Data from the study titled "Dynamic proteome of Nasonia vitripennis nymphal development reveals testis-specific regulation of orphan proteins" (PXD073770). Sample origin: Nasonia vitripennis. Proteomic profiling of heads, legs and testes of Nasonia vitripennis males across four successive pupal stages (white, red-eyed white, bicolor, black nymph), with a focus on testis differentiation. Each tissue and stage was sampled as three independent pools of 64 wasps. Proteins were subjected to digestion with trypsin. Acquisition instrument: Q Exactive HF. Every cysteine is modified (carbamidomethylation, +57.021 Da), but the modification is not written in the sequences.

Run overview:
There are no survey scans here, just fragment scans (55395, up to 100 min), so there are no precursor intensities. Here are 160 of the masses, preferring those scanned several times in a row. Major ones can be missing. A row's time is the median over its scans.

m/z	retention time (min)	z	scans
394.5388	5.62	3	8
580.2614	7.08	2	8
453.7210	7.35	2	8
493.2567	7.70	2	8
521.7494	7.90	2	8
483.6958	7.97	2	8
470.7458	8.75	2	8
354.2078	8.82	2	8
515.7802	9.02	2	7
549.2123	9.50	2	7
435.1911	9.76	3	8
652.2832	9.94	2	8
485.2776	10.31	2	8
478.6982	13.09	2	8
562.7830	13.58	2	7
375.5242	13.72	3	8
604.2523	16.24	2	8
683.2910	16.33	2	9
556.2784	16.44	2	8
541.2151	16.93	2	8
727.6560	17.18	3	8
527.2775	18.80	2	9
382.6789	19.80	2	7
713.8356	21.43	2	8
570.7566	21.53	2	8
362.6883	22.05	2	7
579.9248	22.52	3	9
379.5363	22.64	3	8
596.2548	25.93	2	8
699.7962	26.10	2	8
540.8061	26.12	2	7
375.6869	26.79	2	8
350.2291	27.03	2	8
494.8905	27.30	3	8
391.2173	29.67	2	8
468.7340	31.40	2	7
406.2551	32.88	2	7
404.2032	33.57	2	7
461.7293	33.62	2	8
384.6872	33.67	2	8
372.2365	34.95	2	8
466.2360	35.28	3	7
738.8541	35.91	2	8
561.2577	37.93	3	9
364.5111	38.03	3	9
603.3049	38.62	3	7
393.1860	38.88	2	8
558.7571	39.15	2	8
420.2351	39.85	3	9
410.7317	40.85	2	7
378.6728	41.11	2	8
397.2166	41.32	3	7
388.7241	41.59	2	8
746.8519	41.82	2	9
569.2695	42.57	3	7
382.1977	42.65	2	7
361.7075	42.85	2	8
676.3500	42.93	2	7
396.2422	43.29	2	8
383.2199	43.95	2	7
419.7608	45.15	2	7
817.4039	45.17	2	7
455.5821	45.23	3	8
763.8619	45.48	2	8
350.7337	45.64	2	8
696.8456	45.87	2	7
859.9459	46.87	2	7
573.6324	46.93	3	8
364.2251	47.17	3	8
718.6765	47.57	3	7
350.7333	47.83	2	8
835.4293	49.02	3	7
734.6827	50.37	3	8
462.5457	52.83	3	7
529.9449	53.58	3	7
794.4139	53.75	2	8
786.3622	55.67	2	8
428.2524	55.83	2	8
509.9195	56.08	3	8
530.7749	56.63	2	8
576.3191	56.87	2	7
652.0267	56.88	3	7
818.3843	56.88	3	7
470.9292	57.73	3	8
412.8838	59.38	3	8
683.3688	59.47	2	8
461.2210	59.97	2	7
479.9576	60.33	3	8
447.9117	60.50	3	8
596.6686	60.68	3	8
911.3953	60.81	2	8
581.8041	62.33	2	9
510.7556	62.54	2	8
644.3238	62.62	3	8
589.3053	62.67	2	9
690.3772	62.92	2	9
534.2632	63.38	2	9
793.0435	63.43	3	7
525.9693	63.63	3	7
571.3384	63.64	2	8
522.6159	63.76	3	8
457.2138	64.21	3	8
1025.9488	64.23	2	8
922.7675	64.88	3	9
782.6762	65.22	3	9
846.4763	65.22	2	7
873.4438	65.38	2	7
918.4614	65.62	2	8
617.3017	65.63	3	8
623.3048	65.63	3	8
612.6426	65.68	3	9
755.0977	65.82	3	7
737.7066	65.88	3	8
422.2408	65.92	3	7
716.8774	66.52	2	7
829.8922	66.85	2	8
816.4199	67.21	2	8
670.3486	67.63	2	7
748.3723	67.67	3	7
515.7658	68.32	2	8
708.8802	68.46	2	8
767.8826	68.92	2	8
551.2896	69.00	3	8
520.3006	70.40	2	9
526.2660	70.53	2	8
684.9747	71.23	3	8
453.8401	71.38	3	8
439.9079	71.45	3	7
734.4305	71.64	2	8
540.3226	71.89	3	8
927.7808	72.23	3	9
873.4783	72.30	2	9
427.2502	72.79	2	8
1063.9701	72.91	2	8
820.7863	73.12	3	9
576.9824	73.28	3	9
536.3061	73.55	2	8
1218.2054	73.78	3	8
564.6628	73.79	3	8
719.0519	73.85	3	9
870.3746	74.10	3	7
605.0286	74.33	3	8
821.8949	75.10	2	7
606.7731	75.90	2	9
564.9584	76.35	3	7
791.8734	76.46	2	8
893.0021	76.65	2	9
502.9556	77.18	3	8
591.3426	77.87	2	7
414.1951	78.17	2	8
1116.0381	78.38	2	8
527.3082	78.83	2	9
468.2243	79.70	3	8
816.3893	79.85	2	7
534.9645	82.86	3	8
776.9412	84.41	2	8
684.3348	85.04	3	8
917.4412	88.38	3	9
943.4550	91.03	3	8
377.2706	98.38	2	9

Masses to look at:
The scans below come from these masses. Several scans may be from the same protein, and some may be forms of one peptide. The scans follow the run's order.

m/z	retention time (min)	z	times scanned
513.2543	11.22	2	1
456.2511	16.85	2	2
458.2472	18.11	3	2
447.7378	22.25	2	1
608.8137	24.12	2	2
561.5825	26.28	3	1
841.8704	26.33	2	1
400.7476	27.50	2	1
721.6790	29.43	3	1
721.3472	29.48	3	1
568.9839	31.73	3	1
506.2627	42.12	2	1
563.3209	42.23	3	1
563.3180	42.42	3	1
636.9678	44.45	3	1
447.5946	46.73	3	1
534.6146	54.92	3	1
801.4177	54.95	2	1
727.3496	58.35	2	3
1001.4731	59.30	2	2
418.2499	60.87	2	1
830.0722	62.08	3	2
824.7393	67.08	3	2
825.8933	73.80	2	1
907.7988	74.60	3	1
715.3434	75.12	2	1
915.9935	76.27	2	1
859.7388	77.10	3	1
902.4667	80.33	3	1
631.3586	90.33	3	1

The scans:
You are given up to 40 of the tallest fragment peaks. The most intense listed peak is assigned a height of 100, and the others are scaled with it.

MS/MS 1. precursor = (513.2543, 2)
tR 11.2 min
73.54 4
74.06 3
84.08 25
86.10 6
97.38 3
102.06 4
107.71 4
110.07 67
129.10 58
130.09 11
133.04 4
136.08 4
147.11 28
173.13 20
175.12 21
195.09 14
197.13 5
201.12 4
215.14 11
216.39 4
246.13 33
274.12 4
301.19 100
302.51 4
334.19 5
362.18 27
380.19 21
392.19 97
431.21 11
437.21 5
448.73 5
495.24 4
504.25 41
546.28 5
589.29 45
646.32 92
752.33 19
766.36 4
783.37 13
Annotated peaks: 175.12 = y1 +R | 589.29 = y5 | 646.32 = y6 +G | 783.37 = y7 +H | 392.19 = y7(2+) | 448.73 = y8(2+) +L | 380.19 = b3 +ELH | 437.21 = b4 +G | 362.18 = b3-H2O | 102.06 = a1 | 215.14 = a2 | 504.25 = prec-H2O(2+) | 195.09 = int(HG) | 74.06 = T immonium | 86.10 = L/I immonium | 110.07 = H immonium
Leading candidate: ELHGPTSER (confident, 99%)

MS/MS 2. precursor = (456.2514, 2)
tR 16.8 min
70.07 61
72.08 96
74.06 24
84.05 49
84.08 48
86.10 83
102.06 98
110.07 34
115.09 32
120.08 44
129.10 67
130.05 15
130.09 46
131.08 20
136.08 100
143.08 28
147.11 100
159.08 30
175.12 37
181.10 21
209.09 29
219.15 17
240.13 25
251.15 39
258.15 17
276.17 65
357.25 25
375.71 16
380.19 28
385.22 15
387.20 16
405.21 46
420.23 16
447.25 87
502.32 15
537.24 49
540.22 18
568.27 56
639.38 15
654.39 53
Annotated peaks: 147.11 = y1 +K | 357.25 = y3 +PL | 129.10 = y1-H2O | 130.09 = y1-NH3 | 209.09 = b2-NH3 | 537.24 = b5-H2O | 447.25 = prec-H2O(2+) | 70.07 = P immonium | 74.06 = T immonium | 84.05 = Q-NH3 immonium | 84.08 = K-NH3 immonium | 86.10 = L/I immonium
Leading candidate: QPTNNPLK (fairly confident, 85%)
Looks chimeric with: IHECEEYETR/3 at m/z 455.86, with 175.12 = y1 | 251.15 = b2 | 276.17 = y2 | 380.19 = b3 | 405.21 = y3 | 540.22 = b4 | 568.27 = y4

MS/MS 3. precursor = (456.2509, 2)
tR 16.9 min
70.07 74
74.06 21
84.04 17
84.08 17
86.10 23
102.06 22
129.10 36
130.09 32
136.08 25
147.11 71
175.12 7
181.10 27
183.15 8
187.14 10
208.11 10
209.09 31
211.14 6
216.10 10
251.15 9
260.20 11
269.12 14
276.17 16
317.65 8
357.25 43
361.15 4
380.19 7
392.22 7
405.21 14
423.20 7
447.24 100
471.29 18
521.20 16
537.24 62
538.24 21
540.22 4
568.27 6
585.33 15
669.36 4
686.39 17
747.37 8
Annotated peaks: 147.11 = y1 +K | 260.20 = y2 +L | 357.25 = y3 +P | 471.29 = y4 +N | 585.33 = y5 +N | 686.39 = y6 +T | 392.22 = y7(2+) +P | 129.10 = y1-H2O | 130.09 = y1-NH3 | 669.36 = y6-NH3 | 208.11 = b2-H2O | 209.09 = b2-NH3 | 423.20 = b4-H2O | 537.24 = b5-H2O | 747.37 = b7-H2O | 447.24 = prec-H2O(2+) | 183.15 = int(PL-CO) | 211.14 = int(PL) | 216.10 = int(TN) | 70.07 = P immonium | 74.06 = T immonium | 84.04 = Q-NH3 immonium | 84.08 = K-NH3 immonium | 86.10 = L/I immonium
Leading candidate: QPTNNPLK (confident, 99%)
Looks chimeric with: IHECEEYETR/3 at m/z 455.86, with 175.12 = y1 | 251.15 = b2 | 276.17 = y2 | 380.19 = b3 | 405.21 = y3 | 540.22 = b4 | 568.27 = y4

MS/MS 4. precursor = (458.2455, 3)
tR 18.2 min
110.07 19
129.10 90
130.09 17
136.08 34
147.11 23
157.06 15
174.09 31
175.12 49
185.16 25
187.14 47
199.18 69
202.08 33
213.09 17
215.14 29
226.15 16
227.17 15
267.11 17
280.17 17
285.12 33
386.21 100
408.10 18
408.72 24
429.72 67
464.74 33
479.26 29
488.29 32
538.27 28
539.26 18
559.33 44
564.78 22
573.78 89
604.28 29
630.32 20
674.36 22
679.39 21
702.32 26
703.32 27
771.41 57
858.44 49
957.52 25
Annotated peaks: 175.12 = y1 +R | 488.29 = y5 | 559.33 = y6 +A | 280.17 = y6(2+) | 674.36 = y7 +D | 771.41 = y8 +P | 386.21 = y8(2+) | 858.44 = y9 +S | 429.72 = y9(2+) | 957.52 = y10 +V | 479.26 = y10(2+) | 202.08 = b2 +NS | 285.12 = b3-H2O | 174.09 = a2 | 187.14 = int(TI-CO) | 213.09 = int(PD) | 215.14 = int(TI)
Leading candidate: NSTIVSPDAGGAKR (confident, 99%)

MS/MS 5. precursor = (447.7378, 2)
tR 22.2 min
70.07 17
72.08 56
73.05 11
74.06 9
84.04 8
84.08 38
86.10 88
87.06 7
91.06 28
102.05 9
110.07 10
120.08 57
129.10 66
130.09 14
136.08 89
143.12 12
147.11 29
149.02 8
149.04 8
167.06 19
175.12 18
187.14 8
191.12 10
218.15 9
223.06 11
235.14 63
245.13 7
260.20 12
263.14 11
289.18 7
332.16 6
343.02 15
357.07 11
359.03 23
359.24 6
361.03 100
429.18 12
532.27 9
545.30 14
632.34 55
Annotated peaks: 175.12 = y1 +R | 359.24 = y3 +IA | 545.30 = y5 +GE | 632.34 = y6 +S | 263.14 = b2 +VY | 245.13 = b2-H2O | 332.16 = b3-H2O | 235.14 = a2 | 72.08 = V immonium | 84.04 = E-H2O immonium | 86.10 = L/I immonium | 102.05 = E immonium | 136.08 = Y immonium
Leading candidate: VYSGEIAR (confident, 99%)

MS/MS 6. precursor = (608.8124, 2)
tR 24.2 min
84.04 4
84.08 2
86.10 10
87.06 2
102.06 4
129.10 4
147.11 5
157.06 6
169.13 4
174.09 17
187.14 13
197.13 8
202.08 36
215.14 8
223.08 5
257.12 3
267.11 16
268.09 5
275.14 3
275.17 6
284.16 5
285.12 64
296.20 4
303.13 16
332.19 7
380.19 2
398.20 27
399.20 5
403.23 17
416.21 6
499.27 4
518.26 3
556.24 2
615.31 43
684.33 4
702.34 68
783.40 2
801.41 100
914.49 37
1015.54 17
Against scan 4, this peptide measures about 156.10 Da lighter. Recurring here: scan 4's b2. Shifted by that mass: that scan's y5 to 332.19 (y4 here), y6 to 403.23 (y5 here), y7 to 518.26 (y6 here), y8 to 615.31 (y7 here), y9 to 702.34 (y8 here).
Annotated peaks: 147.11 = y1 +K | 275.17 = y3 +GA | 332.19 = y4 +G | 403.23 = y5 +A | 518.26 = y6 +D | 615.31 = y7 +P | 702.34 = y8 +S | 801.41 = y9 +V | 914.49 = y10 +I | 1015.54 = y11 +T | 202.08 = b2 +NS | 303.13 = b3 +T | 416.21 = b4 +I | 129.10 = y1-H2O | 684.33 = y8-H2O | 783.40 = y9-H2O | 499.27 = y11-H2O(2+) | 285.12 = b3-H2O | 398.20 = b4-H2O | 87.06 = a1 | 174.09 = a2 | 275.14 = a3 | 187.14 = int(TI-CO) | 197.13 = int(TI-H2O) | 215.14 = int(TI) | 257.12 = int(AGGA) | 284.16 = int(VSP) | 84.08 = K-NH3 immonium | 86.10 = L/I immonium
Leading candidate: NSTIVSPDAGGAK (confident, 99%)

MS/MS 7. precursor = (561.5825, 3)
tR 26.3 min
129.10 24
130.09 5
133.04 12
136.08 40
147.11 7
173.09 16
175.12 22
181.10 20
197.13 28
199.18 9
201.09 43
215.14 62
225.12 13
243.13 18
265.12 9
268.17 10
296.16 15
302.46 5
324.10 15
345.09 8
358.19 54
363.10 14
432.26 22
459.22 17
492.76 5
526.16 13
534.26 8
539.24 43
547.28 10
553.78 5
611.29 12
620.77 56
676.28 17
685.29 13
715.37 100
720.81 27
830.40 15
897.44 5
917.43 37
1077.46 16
Annotated peaks: 175.12 = y1 +R | 432.26 = y3 +KE | 547.28 = y4 +D | 715.37 = y6 +PA | 358.19 = y6(2+) | 830.40 = y7 +D | 917.43 = y8 +S | 459.22 = y8(2+) | 1077.46 = y9 +C | 539.24 = y9(2+) | 620.77 = y10(2+) +Y | 685.29 = y11(2+) +E | 720.81 = y12(2+) +A | 243.13 = b2 +EL | 676.28 = y11-H2O(2+) | 225.12 = b2-H2O | 296.16 = b3-H2O | 215.14 = a2 | 173.09 = int(AE-CO) | 201.09 = int(AE) | 324.10 = int(YC) | 345.09 = int(CSD-H2O) | 363.10 = int(CSD) | 526.16 = int(YCSD) | 133.04 = C(cam) immonium | 136.08 = Y immonium
Leading candidate: ELAEYCSDPADKER (confident, 99%)

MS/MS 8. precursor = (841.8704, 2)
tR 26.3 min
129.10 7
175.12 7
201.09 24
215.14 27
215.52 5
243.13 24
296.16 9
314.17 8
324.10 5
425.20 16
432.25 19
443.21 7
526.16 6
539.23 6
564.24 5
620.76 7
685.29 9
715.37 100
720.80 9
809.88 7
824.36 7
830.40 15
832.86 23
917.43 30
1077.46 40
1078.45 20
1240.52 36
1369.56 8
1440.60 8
The same neutral mass as scan 7, at another charge and at about the same time. Shared peaks include that scan's y6, y7, y8, y9, y9(2+), y10(2+), y11(2+) and y12(2+).
Annotated peaks: 175.12 = y1 +R | 432.25 = y3 +KE | 715.37 = y6 +PAD | 830.40 = y7 +D | 917.43 = y8 +S | 1077.46 = y9 +C | 539.23 = y9(2+) | 1240.52 = y10 +Y | 620.76 = y10(2+) | 1369.56 = y11 +E | 685.29 = y11(2+) | 1440.60 = y12 +A | 720.80 = y12(2+) | 243.13 = b2 +EL | 314.17 = b3 +A | 443.21 = b4 +E | 296.16 = b3-H2O | 425.20 = b4-H2O | 215.14 = a2 | 832.86 = prec-H2O(2+) | 201.09 = int(AE) | 324.10 = int(YC) | 526.16 = int(YCSD)
Leading candidate: ELAEYCSDPADKER (confident, 99%)

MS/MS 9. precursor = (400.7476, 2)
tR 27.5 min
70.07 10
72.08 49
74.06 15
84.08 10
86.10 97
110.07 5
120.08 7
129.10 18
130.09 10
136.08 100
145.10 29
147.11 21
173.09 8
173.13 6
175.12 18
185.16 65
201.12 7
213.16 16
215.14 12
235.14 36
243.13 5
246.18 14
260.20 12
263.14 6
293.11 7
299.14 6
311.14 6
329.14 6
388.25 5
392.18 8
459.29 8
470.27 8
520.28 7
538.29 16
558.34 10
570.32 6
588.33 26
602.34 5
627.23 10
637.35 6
Annotated peaks: 147.11 = y1 +K | 260.20 = y2 +L | 459.29 = y5 +AGA | 588.33 = y6 +E | 213.16 = b2 +LV | 129.10 = y1-H2O | 130.09 = y1-NH3 | 570.32 = y6-H2O | 185.16 = a2 | 329.14 = int(EAGA) | 72.08 = V immonium | 84.08 = K-NH3 immonium | 86.10 = L/I immonium
Leading candidate: LVEAGALK (confident, 99%)

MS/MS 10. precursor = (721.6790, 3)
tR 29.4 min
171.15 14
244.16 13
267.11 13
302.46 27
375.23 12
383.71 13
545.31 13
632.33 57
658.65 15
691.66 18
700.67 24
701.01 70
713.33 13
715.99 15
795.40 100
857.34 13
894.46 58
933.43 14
Annotated peaks: 545.31 = y5 | 632.33 = y6 +S | 795.40 = y7 +Y | 894.46 = y8 +V | 857.34 = b7 | 267.11 = int(EH)
Leading candidate: LTEHNDM[Oxidation]PADKVYSGEIAR isolated at M+1 (fairly confident, 90%)

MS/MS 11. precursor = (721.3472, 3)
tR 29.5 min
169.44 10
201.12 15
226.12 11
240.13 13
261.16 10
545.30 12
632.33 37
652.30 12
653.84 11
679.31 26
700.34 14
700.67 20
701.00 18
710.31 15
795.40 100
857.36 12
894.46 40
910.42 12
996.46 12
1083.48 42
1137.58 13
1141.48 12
Annotated peaks: 545.30 = y5 | 632.33 = y6 +S | 795.40 = y7 +Y | 894.46 = y8 +V | 1137.58 = y10 +DK | 710.31 = b6
Leading candidate: LTEHNDM[Oxidation]PADKVYSGEIAR (fairly confident, 90%)

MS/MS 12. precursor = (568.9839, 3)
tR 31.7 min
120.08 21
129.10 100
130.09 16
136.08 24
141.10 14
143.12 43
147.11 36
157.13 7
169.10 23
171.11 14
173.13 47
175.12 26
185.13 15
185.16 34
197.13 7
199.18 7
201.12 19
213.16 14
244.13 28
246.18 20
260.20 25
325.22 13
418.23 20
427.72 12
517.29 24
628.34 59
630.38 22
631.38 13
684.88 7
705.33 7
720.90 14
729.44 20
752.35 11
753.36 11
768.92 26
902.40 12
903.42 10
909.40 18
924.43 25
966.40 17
Annotated peaks: 147.11 = y1 +K | 246.18 = y2 +V | 418.23 = y4 +GD | 517.29 = y5 +V | 630.38 = y6 +L | 729.44 = y7 +V | 129.10 = b2(2+) +KK | 130.09 = y1-NH3
Leading candidate: KKANEVASM[Oxidation]VLVGDVK isolated at M+1 (fairly confident, 90%)

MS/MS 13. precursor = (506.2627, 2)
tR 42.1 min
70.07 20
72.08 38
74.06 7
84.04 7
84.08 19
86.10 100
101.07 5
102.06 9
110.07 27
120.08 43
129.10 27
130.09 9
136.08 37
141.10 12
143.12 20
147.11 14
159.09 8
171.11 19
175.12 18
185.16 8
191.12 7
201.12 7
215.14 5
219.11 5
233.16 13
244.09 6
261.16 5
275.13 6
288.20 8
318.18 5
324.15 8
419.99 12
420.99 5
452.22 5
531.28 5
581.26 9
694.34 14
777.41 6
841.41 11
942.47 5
Annotated peaks: 147.11 = y1 +K | 452.22 = y4 +GTM[Oxidation] | 581.26 = y5 +E | 694.34 = y6 +L | 841.41 = y7 +F | 171.11 = b2 +VA | 318.18 = b3 +F | 129.10 = y1-H2O | 130.09 = y1-NH3 | 777.41 = y7-CH4SO | 143.12 = a2 | 191.12 = int(AF-CO) | 219.11 = int(AF) | 233.16 = int(FL-CO) | 261.16 = int(FL) | 72.08 = V immonium | 74.06 = T immonium | 84.04 = E-H2O immonium | 84.08 = K-NH3 immonium | 86.10 = L/I immonium | 102.06 = E immonium | 120.08 = F immonium
Leading candidate: VAFLEGTM[Oxidation]K (confident, 99%)

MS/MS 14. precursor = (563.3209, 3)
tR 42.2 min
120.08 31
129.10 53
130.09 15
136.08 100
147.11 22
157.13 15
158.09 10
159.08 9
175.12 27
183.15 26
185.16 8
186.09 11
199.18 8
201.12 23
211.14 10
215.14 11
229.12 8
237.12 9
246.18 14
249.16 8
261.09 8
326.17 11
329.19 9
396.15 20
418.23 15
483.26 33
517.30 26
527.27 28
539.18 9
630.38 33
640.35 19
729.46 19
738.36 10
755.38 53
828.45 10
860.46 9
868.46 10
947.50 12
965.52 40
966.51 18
Annotated peaks: 147.11 = y1 +K | 246.18 = y2 +V | 418.23 = y4 +GD | 517.30 = y5 +V | 630.38 = y6 +L | 729.46 = y7 +V | 129.10 = b2(2+) +KK | 130.09 = y1-NH3
Leading candidate: KKANEVASMVLVGDVK (confident, 99%)

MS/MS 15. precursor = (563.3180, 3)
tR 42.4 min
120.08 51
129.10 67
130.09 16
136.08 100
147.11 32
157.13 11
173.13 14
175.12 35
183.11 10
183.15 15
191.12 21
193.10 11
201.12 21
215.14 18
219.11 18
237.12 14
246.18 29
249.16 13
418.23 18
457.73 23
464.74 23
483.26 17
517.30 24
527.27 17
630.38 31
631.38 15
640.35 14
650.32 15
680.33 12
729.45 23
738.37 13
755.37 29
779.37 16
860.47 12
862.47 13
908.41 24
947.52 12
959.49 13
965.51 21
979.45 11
Same precursor as scan 14 and at about the same time. The peaks in common include that scan's b2(2+), y1, y2, y4, y5, y6 and y7.
Annotated peaks: 147.11 = y1 +K | 246.18 = y2 +V | 418.23 = y4 +GD | 517.30 = y5 +V | 630.38 = y6 +L | 729.45 = y7 +V | 947.52 = y9 +SM | 129.10 = b2(2+) +KK | 959.49 = b9 | 130.09 = y1-NH3
Leading candidate: KKANEVASMVLVGDVK (confident, 99%)

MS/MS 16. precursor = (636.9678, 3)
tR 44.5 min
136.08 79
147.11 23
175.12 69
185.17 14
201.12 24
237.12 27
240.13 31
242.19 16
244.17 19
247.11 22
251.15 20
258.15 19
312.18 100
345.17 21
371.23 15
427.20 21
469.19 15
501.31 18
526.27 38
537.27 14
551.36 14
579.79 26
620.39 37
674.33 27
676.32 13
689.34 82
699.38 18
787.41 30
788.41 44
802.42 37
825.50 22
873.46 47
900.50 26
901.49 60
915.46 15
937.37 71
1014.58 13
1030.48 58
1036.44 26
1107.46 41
Annotated peaks: 175.12 = y1 +R | 312.18 = y2 +H | 427.20 = y3 +D | 526.27 = y4 +V | 689.34 = y5 +Y | 345.17 = y5(2+) | 802.42 = y6 +L | 873.46 = y7 +A | 937.37 = b7 | 469.19 = b7(2+) | 1036.44 = b8 +V | 1107.46 = b9 +A | 247.11 = b2-H2O | 237.12 = a2 | 136.08 = Y immonium
Leading candidate: TYEHYNEVALYVDHR (confident, 99%)
Looks chimeric with: GTVIIIANQGER/2 at m/z 635.86, with 258.15 = b3 | 371.23 = b4 | 674.33 = y6 | 787.41 = y7

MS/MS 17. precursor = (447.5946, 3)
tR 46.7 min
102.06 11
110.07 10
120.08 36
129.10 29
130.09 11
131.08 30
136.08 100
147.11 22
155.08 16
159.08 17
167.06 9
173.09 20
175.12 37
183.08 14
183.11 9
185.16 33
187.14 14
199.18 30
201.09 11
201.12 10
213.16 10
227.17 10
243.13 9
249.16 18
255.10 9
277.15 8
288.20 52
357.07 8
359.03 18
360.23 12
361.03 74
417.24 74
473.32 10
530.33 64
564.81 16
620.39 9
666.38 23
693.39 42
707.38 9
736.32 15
Annotated peaks: 147.11 = y1 +K | 564.81 = y9(2+) | 213.16 = b2 +VL | 129.10 = y1-H2O | 130.09 = y1-NH3 | 185.16 = a2 | 110.07 = H immonium | 120.08 = F immonium
Leading candidate: VLLNTHQIFQK (tentative, 60%)

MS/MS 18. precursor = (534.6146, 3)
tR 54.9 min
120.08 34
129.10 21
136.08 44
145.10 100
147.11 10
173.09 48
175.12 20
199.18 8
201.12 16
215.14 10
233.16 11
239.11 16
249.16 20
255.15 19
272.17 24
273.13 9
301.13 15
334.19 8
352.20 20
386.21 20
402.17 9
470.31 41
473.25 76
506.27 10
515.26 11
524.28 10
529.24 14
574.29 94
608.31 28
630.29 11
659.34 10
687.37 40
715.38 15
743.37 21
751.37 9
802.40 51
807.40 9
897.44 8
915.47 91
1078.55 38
Annotated peaks: 175.12 = y1 +R | 272.17 = y2 +P | 386.21 = y3 +N | 473.25 = y4 +S | 574.29 = y5 +T | 687.37 = y6 +I | 802.40 = y7 +D | 1078.55 = y9 +YL | 608.31 = y10(2+) +H | 715.38 = y12(2+) +LT | 173.09 = b2 +TA | 524.28 = b5 +LTH | 255.15 = y2-NH3 | 506.27 = b5-H2O | 897.44 = b8-H2O | 145.10 = a2 | 215.14 = int(LT) | 239.11 = int(TH) | 273.13 = int(HY-CO) | 301.13 = int(HY) | 334.19 = int(LTH-H2O) | 352.20 = int(LTH) | 402.17 = int(THY) | 515.26 = int(LTHY) | 529.24 = int(HYLD) | 136.08 = Y immonium
Leading candidate: TALTHYLDITSNPR (confident, 99%)

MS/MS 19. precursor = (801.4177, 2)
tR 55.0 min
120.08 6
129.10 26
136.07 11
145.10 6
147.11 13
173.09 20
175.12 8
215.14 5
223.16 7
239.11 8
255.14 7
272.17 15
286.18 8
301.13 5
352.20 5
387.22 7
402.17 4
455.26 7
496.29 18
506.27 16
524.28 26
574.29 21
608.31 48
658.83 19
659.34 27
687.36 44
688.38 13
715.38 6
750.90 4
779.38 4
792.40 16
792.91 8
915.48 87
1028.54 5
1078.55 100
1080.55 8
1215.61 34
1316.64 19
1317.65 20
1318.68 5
The same neutral mass as scan 18, in a different charge state and at about the same time. The peaks in common include scan 18's b2, b5, y1, y2, y5, y9, y10(2+) and y12(2+).
Annotated peaks: 175.12 = y1 +R | 272.17 = y2 +P | 574.29 = y5 +TSN | 915.48 = y8 +LDI | 1078.55 = y9 +Y | 1215.61 = y10 +H | 608.31 = y10(2+) | 1316.64 = y11 +T | 658.83 = y11(2+) | 715.38 = y12(2+) +L | 750.90 = y13(2+) +A | 173.09 = b2 +TA | 286.18 = b3 +L | 387.22 = b4 +T | 524.28 = b5 +H | 1028.54 = b9 | 255.14 = y2-NH3 | 506.27 = b5-H2O | 145.10 = a2 | 496.29 = a5 | 792.40 = prec-H2O(2+) | 792.91 = prec-NH3(2+) | 215.14 = int(LT) | 239.11 = int(TH) | 301.13 = int(HY) | 352.20 = int(LTH) | 402.17 = int(THY) | 136.07 = Y immonium | 1317.65 = y11 M+1
Leading candidate: TALTHYLDITSNPR (confident, 99%)

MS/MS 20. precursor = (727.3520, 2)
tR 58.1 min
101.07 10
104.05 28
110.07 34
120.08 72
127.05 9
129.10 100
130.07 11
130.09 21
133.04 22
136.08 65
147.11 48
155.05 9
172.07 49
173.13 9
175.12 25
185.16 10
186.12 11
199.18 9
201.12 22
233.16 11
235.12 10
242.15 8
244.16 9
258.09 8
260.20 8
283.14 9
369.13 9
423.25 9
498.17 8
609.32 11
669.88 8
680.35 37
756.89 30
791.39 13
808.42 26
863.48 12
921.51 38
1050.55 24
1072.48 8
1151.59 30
Annotated peaks: 147.11 = y1 +K | 260.20 = y2 +I | 609.32 = y5 +ADY | 680.35 = y6 +A | 808.42 = y7 +Q | 921.51 = y8 +L | 1050.55 = y9 +E | 1151.59 = y10 +T | 172.07 = b2 +GN | 129.10 = y1-H2O | 130.09 = y1-NH3 | 791.39 = y7-NH3 | 155.05 = b2-NH3 | 242.15 = int(LQ) | 101.07 = Q immonium | 104.05 = M immonium | 136.08 = Y immonium
Leading candidate: GNMTELQAADYIK (confident, 99%)

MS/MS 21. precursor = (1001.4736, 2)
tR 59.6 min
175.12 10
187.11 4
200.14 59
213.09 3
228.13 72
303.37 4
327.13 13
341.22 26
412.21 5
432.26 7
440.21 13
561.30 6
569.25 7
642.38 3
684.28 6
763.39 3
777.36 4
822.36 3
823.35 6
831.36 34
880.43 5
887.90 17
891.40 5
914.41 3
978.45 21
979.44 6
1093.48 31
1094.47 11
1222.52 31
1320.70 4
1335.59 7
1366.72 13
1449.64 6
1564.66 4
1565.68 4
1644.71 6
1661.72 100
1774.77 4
Annotated peaks: 175.12 = y1 +R | 432.26 = y4 +GTV | 561.30 = y5 +E | 777.36 = y7 +TD | 891.40 = y8 +N | 978.45 = y9 +S | 1093.48 = y10 +D | 1222.52 = y11 +E | 1335.59 = y12 +L | 1449.64 = y13 +N | 1564.66 = y14 +D | 1661.72 = y15 +P | 831.36 = y15(2+) | 887.90 = y16(2+) +L | 228.13 = b2 +NI | 341.22 = b3 +L | 1644.71 = y15-NH3 | 822.36 = y15-H2O(2+) | 763.39 = b7-NH3 | 200.14 = a2 | 213.09 = int(PD) | 327.13 = int(PDN) | 440.21 = int(LPDN) | 569.25 = int(PDNLE) | 684.28 = int(PDNLED)
Leading candidate: NILPDNLEDSNTDEGTVR (confident, 99%)

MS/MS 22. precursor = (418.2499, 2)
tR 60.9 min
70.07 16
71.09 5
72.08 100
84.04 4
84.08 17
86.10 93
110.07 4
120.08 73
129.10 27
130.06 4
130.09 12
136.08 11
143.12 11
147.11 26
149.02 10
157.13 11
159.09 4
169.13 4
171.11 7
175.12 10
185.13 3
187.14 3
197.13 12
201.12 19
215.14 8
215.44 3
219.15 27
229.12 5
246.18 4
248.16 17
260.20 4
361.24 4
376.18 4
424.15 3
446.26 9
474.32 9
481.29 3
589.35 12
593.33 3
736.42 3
Annotated peaks: 147.11 = y1 +K | 248.16 = y2 +T | 361.24 = y3 +L | 474.32 = y4 +L | 589.35 = y5 +D | 736.42 = y6 +F | 129.10 = y1-H2O | 130.09 = y1-NH3 | 219.15 = a2 | 187.14 = int(LT-CO) | 197.13 = int(LT-H2O) | 201.12 = int(DL-CO) | 215.14 = int(LT) | 229.12 = int(DL) | 376.18 = int(FDL) | 72.08 = V immonium | 84.08 = K-NH3 immonium | 86.10 = L/I immonium | 120.08 = F immonium
Leading candidate: VFDLLTK (confident, 99%)

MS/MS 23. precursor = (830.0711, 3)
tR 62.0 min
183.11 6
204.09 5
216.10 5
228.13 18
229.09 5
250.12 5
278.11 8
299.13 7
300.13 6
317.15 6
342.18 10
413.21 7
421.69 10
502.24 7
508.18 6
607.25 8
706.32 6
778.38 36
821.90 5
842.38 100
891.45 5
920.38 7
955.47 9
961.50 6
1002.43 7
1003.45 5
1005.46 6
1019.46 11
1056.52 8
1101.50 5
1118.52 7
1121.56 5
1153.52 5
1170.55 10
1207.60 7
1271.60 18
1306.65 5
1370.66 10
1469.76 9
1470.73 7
Annotated peaks: 502.24 = y4 | 842.38 = y7 +PQD | 421.69 = y7(2+) | 955.47 = y8 +I | 1056.52 = y9 +T | 1170.55 = y10 +N | 1271.60 = y11 +T | 1370.66 = y12 +V | 1469.76 = y13 +V | 228.13 = b2 +IN | 342.18 = b3 +N | 413.21 = b4 +A | 920.38 = b8 | 1019.46 = b9 +V | 1118.52 = b10 +V | 300.13 = y5-H2O(2+) | 778.38 = y7-CH4SO | 1153.52 = y10-NH3 | 1207.60 = y11-CH4SO | 1002.43 = b9-NH3 | 1101.50 = b10-NH3 | 216.10 = int(TN) | 229.09 = int(NN) | 299.13 = int(TNT-H2O) | 317.15 = int(TNT) | 508.18 = int(ACFE)
Leading candidate: INNACFEAVVVTNTIPQDAHM[Oxidation]K (confident, 99%)

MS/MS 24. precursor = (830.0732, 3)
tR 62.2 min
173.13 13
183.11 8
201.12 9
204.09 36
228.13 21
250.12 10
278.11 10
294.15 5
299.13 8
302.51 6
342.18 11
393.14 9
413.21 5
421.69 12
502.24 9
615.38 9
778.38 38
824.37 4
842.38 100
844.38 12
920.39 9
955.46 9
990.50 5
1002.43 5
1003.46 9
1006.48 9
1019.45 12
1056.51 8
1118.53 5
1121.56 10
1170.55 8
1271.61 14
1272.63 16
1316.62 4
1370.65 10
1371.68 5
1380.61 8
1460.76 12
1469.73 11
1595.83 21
Same precursor as scan 23 and at about the same time. Shared peaks include that scan's y7, y7(2+), y8, y9, y10, y11, y12 and y13.
Annotated peaks: 294.15 = y2 +M[Oxidation]K | 502.24 = y4 +AH | 842.38 = y7 +PQD | 421.69 = y7(2+) | 955.46 = y8 +I | 1056.51 = y9 +T | 1170.55 = y10 +N | 1271.61 = y11 +T | 1370.65 = y12 +V | 1469.73 = y13 +V | 228.13 = b2 +IN | 342.18 = b3 +N | 413.21 = b4 +A | 920.39 = b8 | 1019.45 = b9 +V | 1118.53 = b10 +V | 824.37 = y7-H2O | 1002.43 = b9-NH3 | 173.13 = int(VT-CO) | 183.11 = int(VT-H2O) | 201.12 = int(VT)
Leading candidate: INNACFEAVVVTNTIPQDAHM[Oxidation]K (confident, 99%)

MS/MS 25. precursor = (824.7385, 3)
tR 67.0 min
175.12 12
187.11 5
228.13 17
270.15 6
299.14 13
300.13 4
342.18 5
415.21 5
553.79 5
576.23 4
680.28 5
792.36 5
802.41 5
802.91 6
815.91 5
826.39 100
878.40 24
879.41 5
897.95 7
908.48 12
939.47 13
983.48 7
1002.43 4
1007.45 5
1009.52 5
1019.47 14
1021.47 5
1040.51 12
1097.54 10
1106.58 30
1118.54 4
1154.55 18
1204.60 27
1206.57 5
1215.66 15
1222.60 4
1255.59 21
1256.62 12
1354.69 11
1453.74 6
Relative to scan 23, this peptide measures about 16.00 Da lighter. Shared peaks include that scan's b2, b3, b9 and b10. Moved by the same mass: that scan's y7 to 826.39, y8 to 939.47, y9 to 1040.51, y10 to 1154.55, y11 to 1255.59.
Annotated peaks: 415.21 = y3 +HMK | 826.39 = y7 | 939.47 = y8 +I | 1040.51 = y9 +T | 1154.55 = y10 +N | 1255.59 = y11 +T | 1354.69 = y12 +V | 1453.74 = y13 +V | 228.13 = b2 +IN | 342.18 = b3 +N | 1019.47 = b9 | 1118.54 = b10 +V | 1002.43 = b9-NH3 | 300.13 = int(NNA) | 680.28 = int(PQDAHM)
Leading candidate: INNACFEAVVVTNTIPQDAHMK (fairly confident, 90%)

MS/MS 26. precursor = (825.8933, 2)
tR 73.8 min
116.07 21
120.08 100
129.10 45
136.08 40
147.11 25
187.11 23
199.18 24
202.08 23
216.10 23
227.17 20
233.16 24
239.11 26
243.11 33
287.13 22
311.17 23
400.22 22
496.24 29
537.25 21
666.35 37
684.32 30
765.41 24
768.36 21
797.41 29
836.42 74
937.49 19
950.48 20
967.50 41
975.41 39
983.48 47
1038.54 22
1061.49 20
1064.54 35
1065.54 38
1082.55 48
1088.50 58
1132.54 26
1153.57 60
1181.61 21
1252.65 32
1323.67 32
Annotated peaks: 116.07 = y1 +P | 239.11 = b2 +TH | 975.41 = b9 | 1088.50 = b10 +L | 768.36 = b14(2+) | 311.17 = y3-H2O | 120.08 = F immonium | 136.08 = Y immonium
Leading candidate: THNGESVSYLFSNVP (leaning, 75%)

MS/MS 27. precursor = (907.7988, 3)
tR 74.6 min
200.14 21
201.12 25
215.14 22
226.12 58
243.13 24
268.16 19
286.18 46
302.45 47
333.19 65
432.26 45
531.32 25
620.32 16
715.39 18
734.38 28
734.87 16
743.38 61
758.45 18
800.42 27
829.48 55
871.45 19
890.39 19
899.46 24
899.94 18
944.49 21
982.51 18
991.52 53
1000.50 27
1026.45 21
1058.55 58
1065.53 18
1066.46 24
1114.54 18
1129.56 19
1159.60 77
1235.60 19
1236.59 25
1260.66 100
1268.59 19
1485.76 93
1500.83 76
Annotated peaks: 333.19 = y3 +SAR | 432.26 = y4 +V | 531.32 = y5 +V | 758.45 = y7 +NI | 829.48 = y8 +A | 944.49 = y9 +D | 1058.55 = y10 +N | 1159.60 = y11 +T | 1260.66 = y12 +T | 1485.76 = y14 +PQ | 743.38 = y14(2+) | 1268.59 = y23(2+) | 286.18 = b3 +IAT | 715.39 = b7 | 1235.60 = b11 | 734.38 = y14-H2O(2+) | 734.87 = y14-NH3(2+) | 268.16 = b3-H2O | 215.14 = int(TL) | 226.12 = int(PQ) | 243.13 = int(LE)
Leading candidate: IATLTSQLEMM[Oxidation]PQTTNDANIVVSAR isolated at M+1 (tentative, 45%); else IATLTSQLEM[Oxidation]MPQTTNDANIVVSAR isolated at M+1 (tentative, 40%)
These differ only in where the modification sits.

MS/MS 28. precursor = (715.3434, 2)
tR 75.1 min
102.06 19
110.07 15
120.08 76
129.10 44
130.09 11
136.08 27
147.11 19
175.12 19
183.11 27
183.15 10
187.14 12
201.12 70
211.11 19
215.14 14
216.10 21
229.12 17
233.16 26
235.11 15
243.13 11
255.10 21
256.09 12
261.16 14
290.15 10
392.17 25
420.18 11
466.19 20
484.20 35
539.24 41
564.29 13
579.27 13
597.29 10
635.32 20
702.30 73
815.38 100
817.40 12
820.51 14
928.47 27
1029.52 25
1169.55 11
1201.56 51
Annotated peaks: 175.12 = y1 +R | 392.17 = y3 +GC | 539.24 = y4 +F | 702.30 = y5 +Y | 815.38 = y6 +L | 928.47 = y7 +I | 1029.52 = y8 +T | 1201.56 = y10 +GD | 229.12 = b2 +EV | 211.11 = b2-H2O | 484.20 = b5-H2O | 597.29 = b6-H2O | 102.06 = a1 | 201.12 = a2 | 187.14 = int(TI-CO) | 215.14 = int(TI) | 120.08 = F immonium | 136.08 = Y immonium
Leading candidate: EVGDTILYFGCR (confident, 99%)

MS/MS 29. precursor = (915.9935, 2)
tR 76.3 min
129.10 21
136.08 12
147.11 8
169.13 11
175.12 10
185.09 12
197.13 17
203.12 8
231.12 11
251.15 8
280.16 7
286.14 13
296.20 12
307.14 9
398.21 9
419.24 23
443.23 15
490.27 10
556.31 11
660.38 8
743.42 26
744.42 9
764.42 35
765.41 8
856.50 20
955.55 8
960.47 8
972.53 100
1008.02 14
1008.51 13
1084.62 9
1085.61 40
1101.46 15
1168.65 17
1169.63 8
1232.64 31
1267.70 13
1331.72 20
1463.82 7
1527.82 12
Annotated peaks: 175.12 = y1 +R | 419.24 = y3 +PF | 490.27 = y4 +A | 660.38 = y6 +GI | 972.53 = y10 | 1085.61 = y11 +I | 1232.64 = y12 +M[Oxidation] | 1331.72 = y13 +V | 1527.82 = y15 +PV | 764.42 = y15(2+) | 743.42 = y7-H2O | 1168.65 = y12-CH4SO | 185.09 = b2-H2O | 286.14 = b3-H2O | 169.13 = int(PV-CO) | 197.13 = int(PV) | 296.20 = int(PVV) | 443.23 = int(PVVM[Oxidation]) | 556.31 = int(PVVM[Oxidation]I)
Leading candidate: TTTPVVM[Oxidation]IGPGTGIAPFR (confident, 99%)

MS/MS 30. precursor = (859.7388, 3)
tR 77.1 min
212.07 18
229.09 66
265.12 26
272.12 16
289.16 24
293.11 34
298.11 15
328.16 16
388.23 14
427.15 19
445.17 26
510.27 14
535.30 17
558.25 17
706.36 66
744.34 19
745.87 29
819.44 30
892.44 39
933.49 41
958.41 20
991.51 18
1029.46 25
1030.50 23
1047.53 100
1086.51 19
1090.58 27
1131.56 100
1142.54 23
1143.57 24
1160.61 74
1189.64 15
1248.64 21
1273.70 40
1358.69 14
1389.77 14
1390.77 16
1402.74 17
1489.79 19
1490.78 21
Annotated peaks: -
Leading candidate: none found
Several fragments fit a peptide of similar m/z: NNSELLNNLGNFVNR/2 at m/z 859.44, with 229.09 = b2 | 289.16 = y2 | 388.23 = y3 | 445.17 = b4 | 535.30 = y4 | 558.25 = b5 | 706.36 = y6 | 819.44 = y7 | 933.49 = y8 | 1047.53 = y9 | 1160.61 = y10 | 1273.70 = y11 | 1402.74 = y12

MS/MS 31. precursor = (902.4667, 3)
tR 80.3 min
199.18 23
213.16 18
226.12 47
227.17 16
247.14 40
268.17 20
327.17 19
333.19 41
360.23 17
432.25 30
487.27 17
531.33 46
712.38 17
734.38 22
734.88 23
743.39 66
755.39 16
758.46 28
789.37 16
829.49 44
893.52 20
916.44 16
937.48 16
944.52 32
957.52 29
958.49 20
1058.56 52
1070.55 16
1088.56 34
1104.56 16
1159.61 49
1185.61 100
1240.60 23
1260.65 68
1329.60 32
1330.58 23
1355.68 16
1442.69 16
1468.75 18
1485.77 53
Annotated peaks: 333.19 = y3 +SAR | 432.25 = y4 +V | 531.33 = y5 +V | 758.46 = y7 +NI | 829.49 = y8 +A | 944.52 = y9 +D | 1058.56 = y10 +N | 1159.61 = y11 +T | 1260.65 = y12 +T | 1485.77 = y14 +PQ | 743.39 = y14(2+) | 957.52 = b9 | 1088.56 = b10 +M | 1468.75 = y14-NH3 | 734.38 = y14-H2O(2+) | 734.88 = y14-NH3(2+) | 268.17 = b3-H2O | 1070.55 = b10-H2O | 213.16 = int(IV) | 226.12 = int(PQ) | 327.17 = int(PQT)
Leading candidate: IATLTSQLEMMPQTTNDANIVVSAR isolated at M+1 (confident, 99%)

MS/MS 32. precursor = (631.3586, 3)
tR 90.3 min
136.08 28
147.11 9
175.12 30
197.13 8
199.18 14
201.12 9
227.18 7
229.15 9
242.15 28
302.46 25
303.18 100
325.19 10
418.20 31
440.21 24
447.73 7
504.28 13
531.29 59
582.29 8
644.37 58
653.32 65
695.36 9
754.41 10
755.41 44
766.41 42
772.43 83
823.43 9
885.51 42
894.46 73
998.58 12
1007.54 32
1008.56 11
Annotated peaks: 175.12 = y1 +R | 303.18 = y2 +Q | 418.20 = y3 +D | 531.29 = y4 +L | 644.37 = y5 +L | 772.43 = y6 +Q | 885.51 = y7 +L | 998.58 = y8 +L | 582.29 = b6 | 653.32 = b7 +A | 766.41 = b8 +L | 894.46 = b9 +Q | 1007.54 = b10 +L | 754.41 = y6-H2O | 755.41 = y6-NH3 | 199.18 = int(LL-CO) | 227.18 = int(LL) | 242.15 = int(LQ) | 325.19 = int(PVQ) | 440.21 = int(PVQD)
Leading candidate: APVQDAALQLLQLLDQR (confident, 99%)

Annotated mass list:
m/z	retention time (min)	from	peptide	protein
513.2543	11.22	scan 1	ELHGPTSER	NADPH--cytochrome P450 reductase (A0A7M7QIP8)
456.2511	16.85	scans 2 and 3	QPTNNPLK	CH-like domain-containing protein (A0A7M7G9Z5)
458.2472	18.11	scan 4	NSTIVSPDAGGAKR	ribose-phosphate diphosphokinase (A0A7M7IR62)
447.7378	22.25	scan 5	VYSGEIAR	NADPH--cytochrome P450 reductase (A0A7M7QIP8)
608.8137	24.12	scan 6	NSTIVSPDAGGAK	ribose-phosphate diphosphokinase (A0A7M7IR62)
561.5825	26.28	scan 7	ELAEYCSDPADKER	NADPH--cytochrome P450 reductase (A0A7M7QIP8)
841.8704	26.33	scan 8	ELAEYCSDPADKER	NADPH--cytochrome P450 reductase (A0A7M7QIP8)
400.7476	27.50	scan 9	LVEAGALK	ribose-phosphate diphosphokinase (A0A7M7IR62)
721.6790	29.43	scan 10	LTEHNDM[Oxidation]PADKVYSGEIAR isolated at M+1	NADPH--cytochrome P450 reductase (A0A7M7QIP8)
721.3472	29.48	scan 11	LTEHNDM[Oxidation]PADKVYSGEIAR	NADPH--cytochrome P450 reductase (A0A7M7QIP8)
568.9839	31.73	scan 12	KKANEVASM[Oxidation]VLVGDVK isolated at M+1	ribose-phosphate diphosphokinase (A0A7M7IR62)
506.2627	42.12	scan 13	VAFLEGTM[Oxidation]K	CH-like domain-containing protein (A0A7M7G9Z5)
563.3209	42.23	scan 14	KKANEVASMVLVGDVK	ribose-phosphate diphosphokinase (A0A7M7IR62)
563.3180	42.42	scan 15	KKANEVASMVLVGDVK	ribose-phosphate diphosphokinase (A0A7M7IR62)
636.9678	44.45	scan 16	TYEHYNEVALYVDHR	NADPH--cytochrome P450 reductase (A0A7M7QIP8)
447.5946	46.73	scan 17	VLLNTHQIFQK (uncertain)	Vacuolar protein sorting-associated protein 35 (A0A7M7G6D6), if the peptide is right
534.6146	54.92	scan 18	TALTHYLDITSNPR	NADPH--cytochrome P450 reductase (A0A7M7QIP8)
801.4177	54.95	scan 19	TALTHYLDITSNPR	NADPH--cytochrome P450 reductase (A0A7M7QIP8)
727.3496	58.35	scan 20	GNMTELQAADYIK	NADPH--cytochrome P450 reductase (A0A7M7QIP8)
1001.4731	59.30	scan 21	NILPDNLEDSNTDEGTVR	Vacuolar protein sorting-associated protein 35 (A0A7M7G6D6)
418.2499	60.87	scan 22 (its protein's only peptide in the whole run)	VFDLLTK	Amine oxidase domain-containing protein (A0A7M7G359) (rests on one peptide)
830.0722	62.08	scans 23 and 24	INNACFEAVVVTNTIPQDAHM[Oxidation]K	ribose-phosphate diphosphokinase (A0A7M7IR62)
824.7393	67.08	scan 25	INNACFEAVVVTNTIPQDAHMK	ribose-phosphate diphosphokinase (A0A7M7IR62)
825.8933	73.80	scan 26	THNGESVSYLFSNVP (uncertain)	ribose-phosphate diphosphokinase (A0A7M7IR62), if the peptide is right
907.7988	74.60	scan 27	IATLTSQLEMM[Oxidation]PQTTNDANIVVSAR isolated at M+1 (site uncertain)	CH-like domain-containing protein (A0A7M7G9Z5)
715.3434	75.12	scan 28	EVGDTILYFGCR	NADPH--cytochrome P450 reductase (A0A7M7QIP8)
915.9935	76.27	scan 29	TTTPVVM[Oxidation]IGPGTGIAPFR	NADPH--cytochrome P450 reductase (A0A7M7QIP8)
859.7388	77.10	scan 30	unassigned	-
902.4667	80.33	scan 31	IATLTSQLEMMPQTTNDANIVVSAR isolated at M+1	CH-like domain-containing protein (A0A7M7G9Z5)
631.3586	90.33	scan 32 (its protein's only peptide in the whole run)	APVQDAALQLLQLLDQR	Protein furry (A0A7M7HDD2) (rests on one peptide)

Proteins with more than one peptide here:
- Scans 1, 5, 7, 8, 10, 11, 16, 18, 19, 20, 28 and 29: 9 peptides of NADPH--cytochrome P450 reductase (A0A7M7QIP8). These scans cover residues 198-212, 268-286, 312-320, 391-404, 410-423, 543-560, 575-586 and 670-682 of its 696 residues.
- Scans 2, 3, 13, 27 and 31: 3 peptides of CH-like domain-containing protein (100123853, A0A7M7G9Z5). These scans cover residues 257-265 and 271-303 of its 312 residues.
- Scans 4, 6, 9, 12, 14, 15, 23, 24 and 25: 5 peptides of ribose-phosphate diphosphokinase (A0A7M7IR62). These scans cover residues 247-260, 280-295, 319-326 and 344-365 of its 401 residues. Scan 26 may belong here too.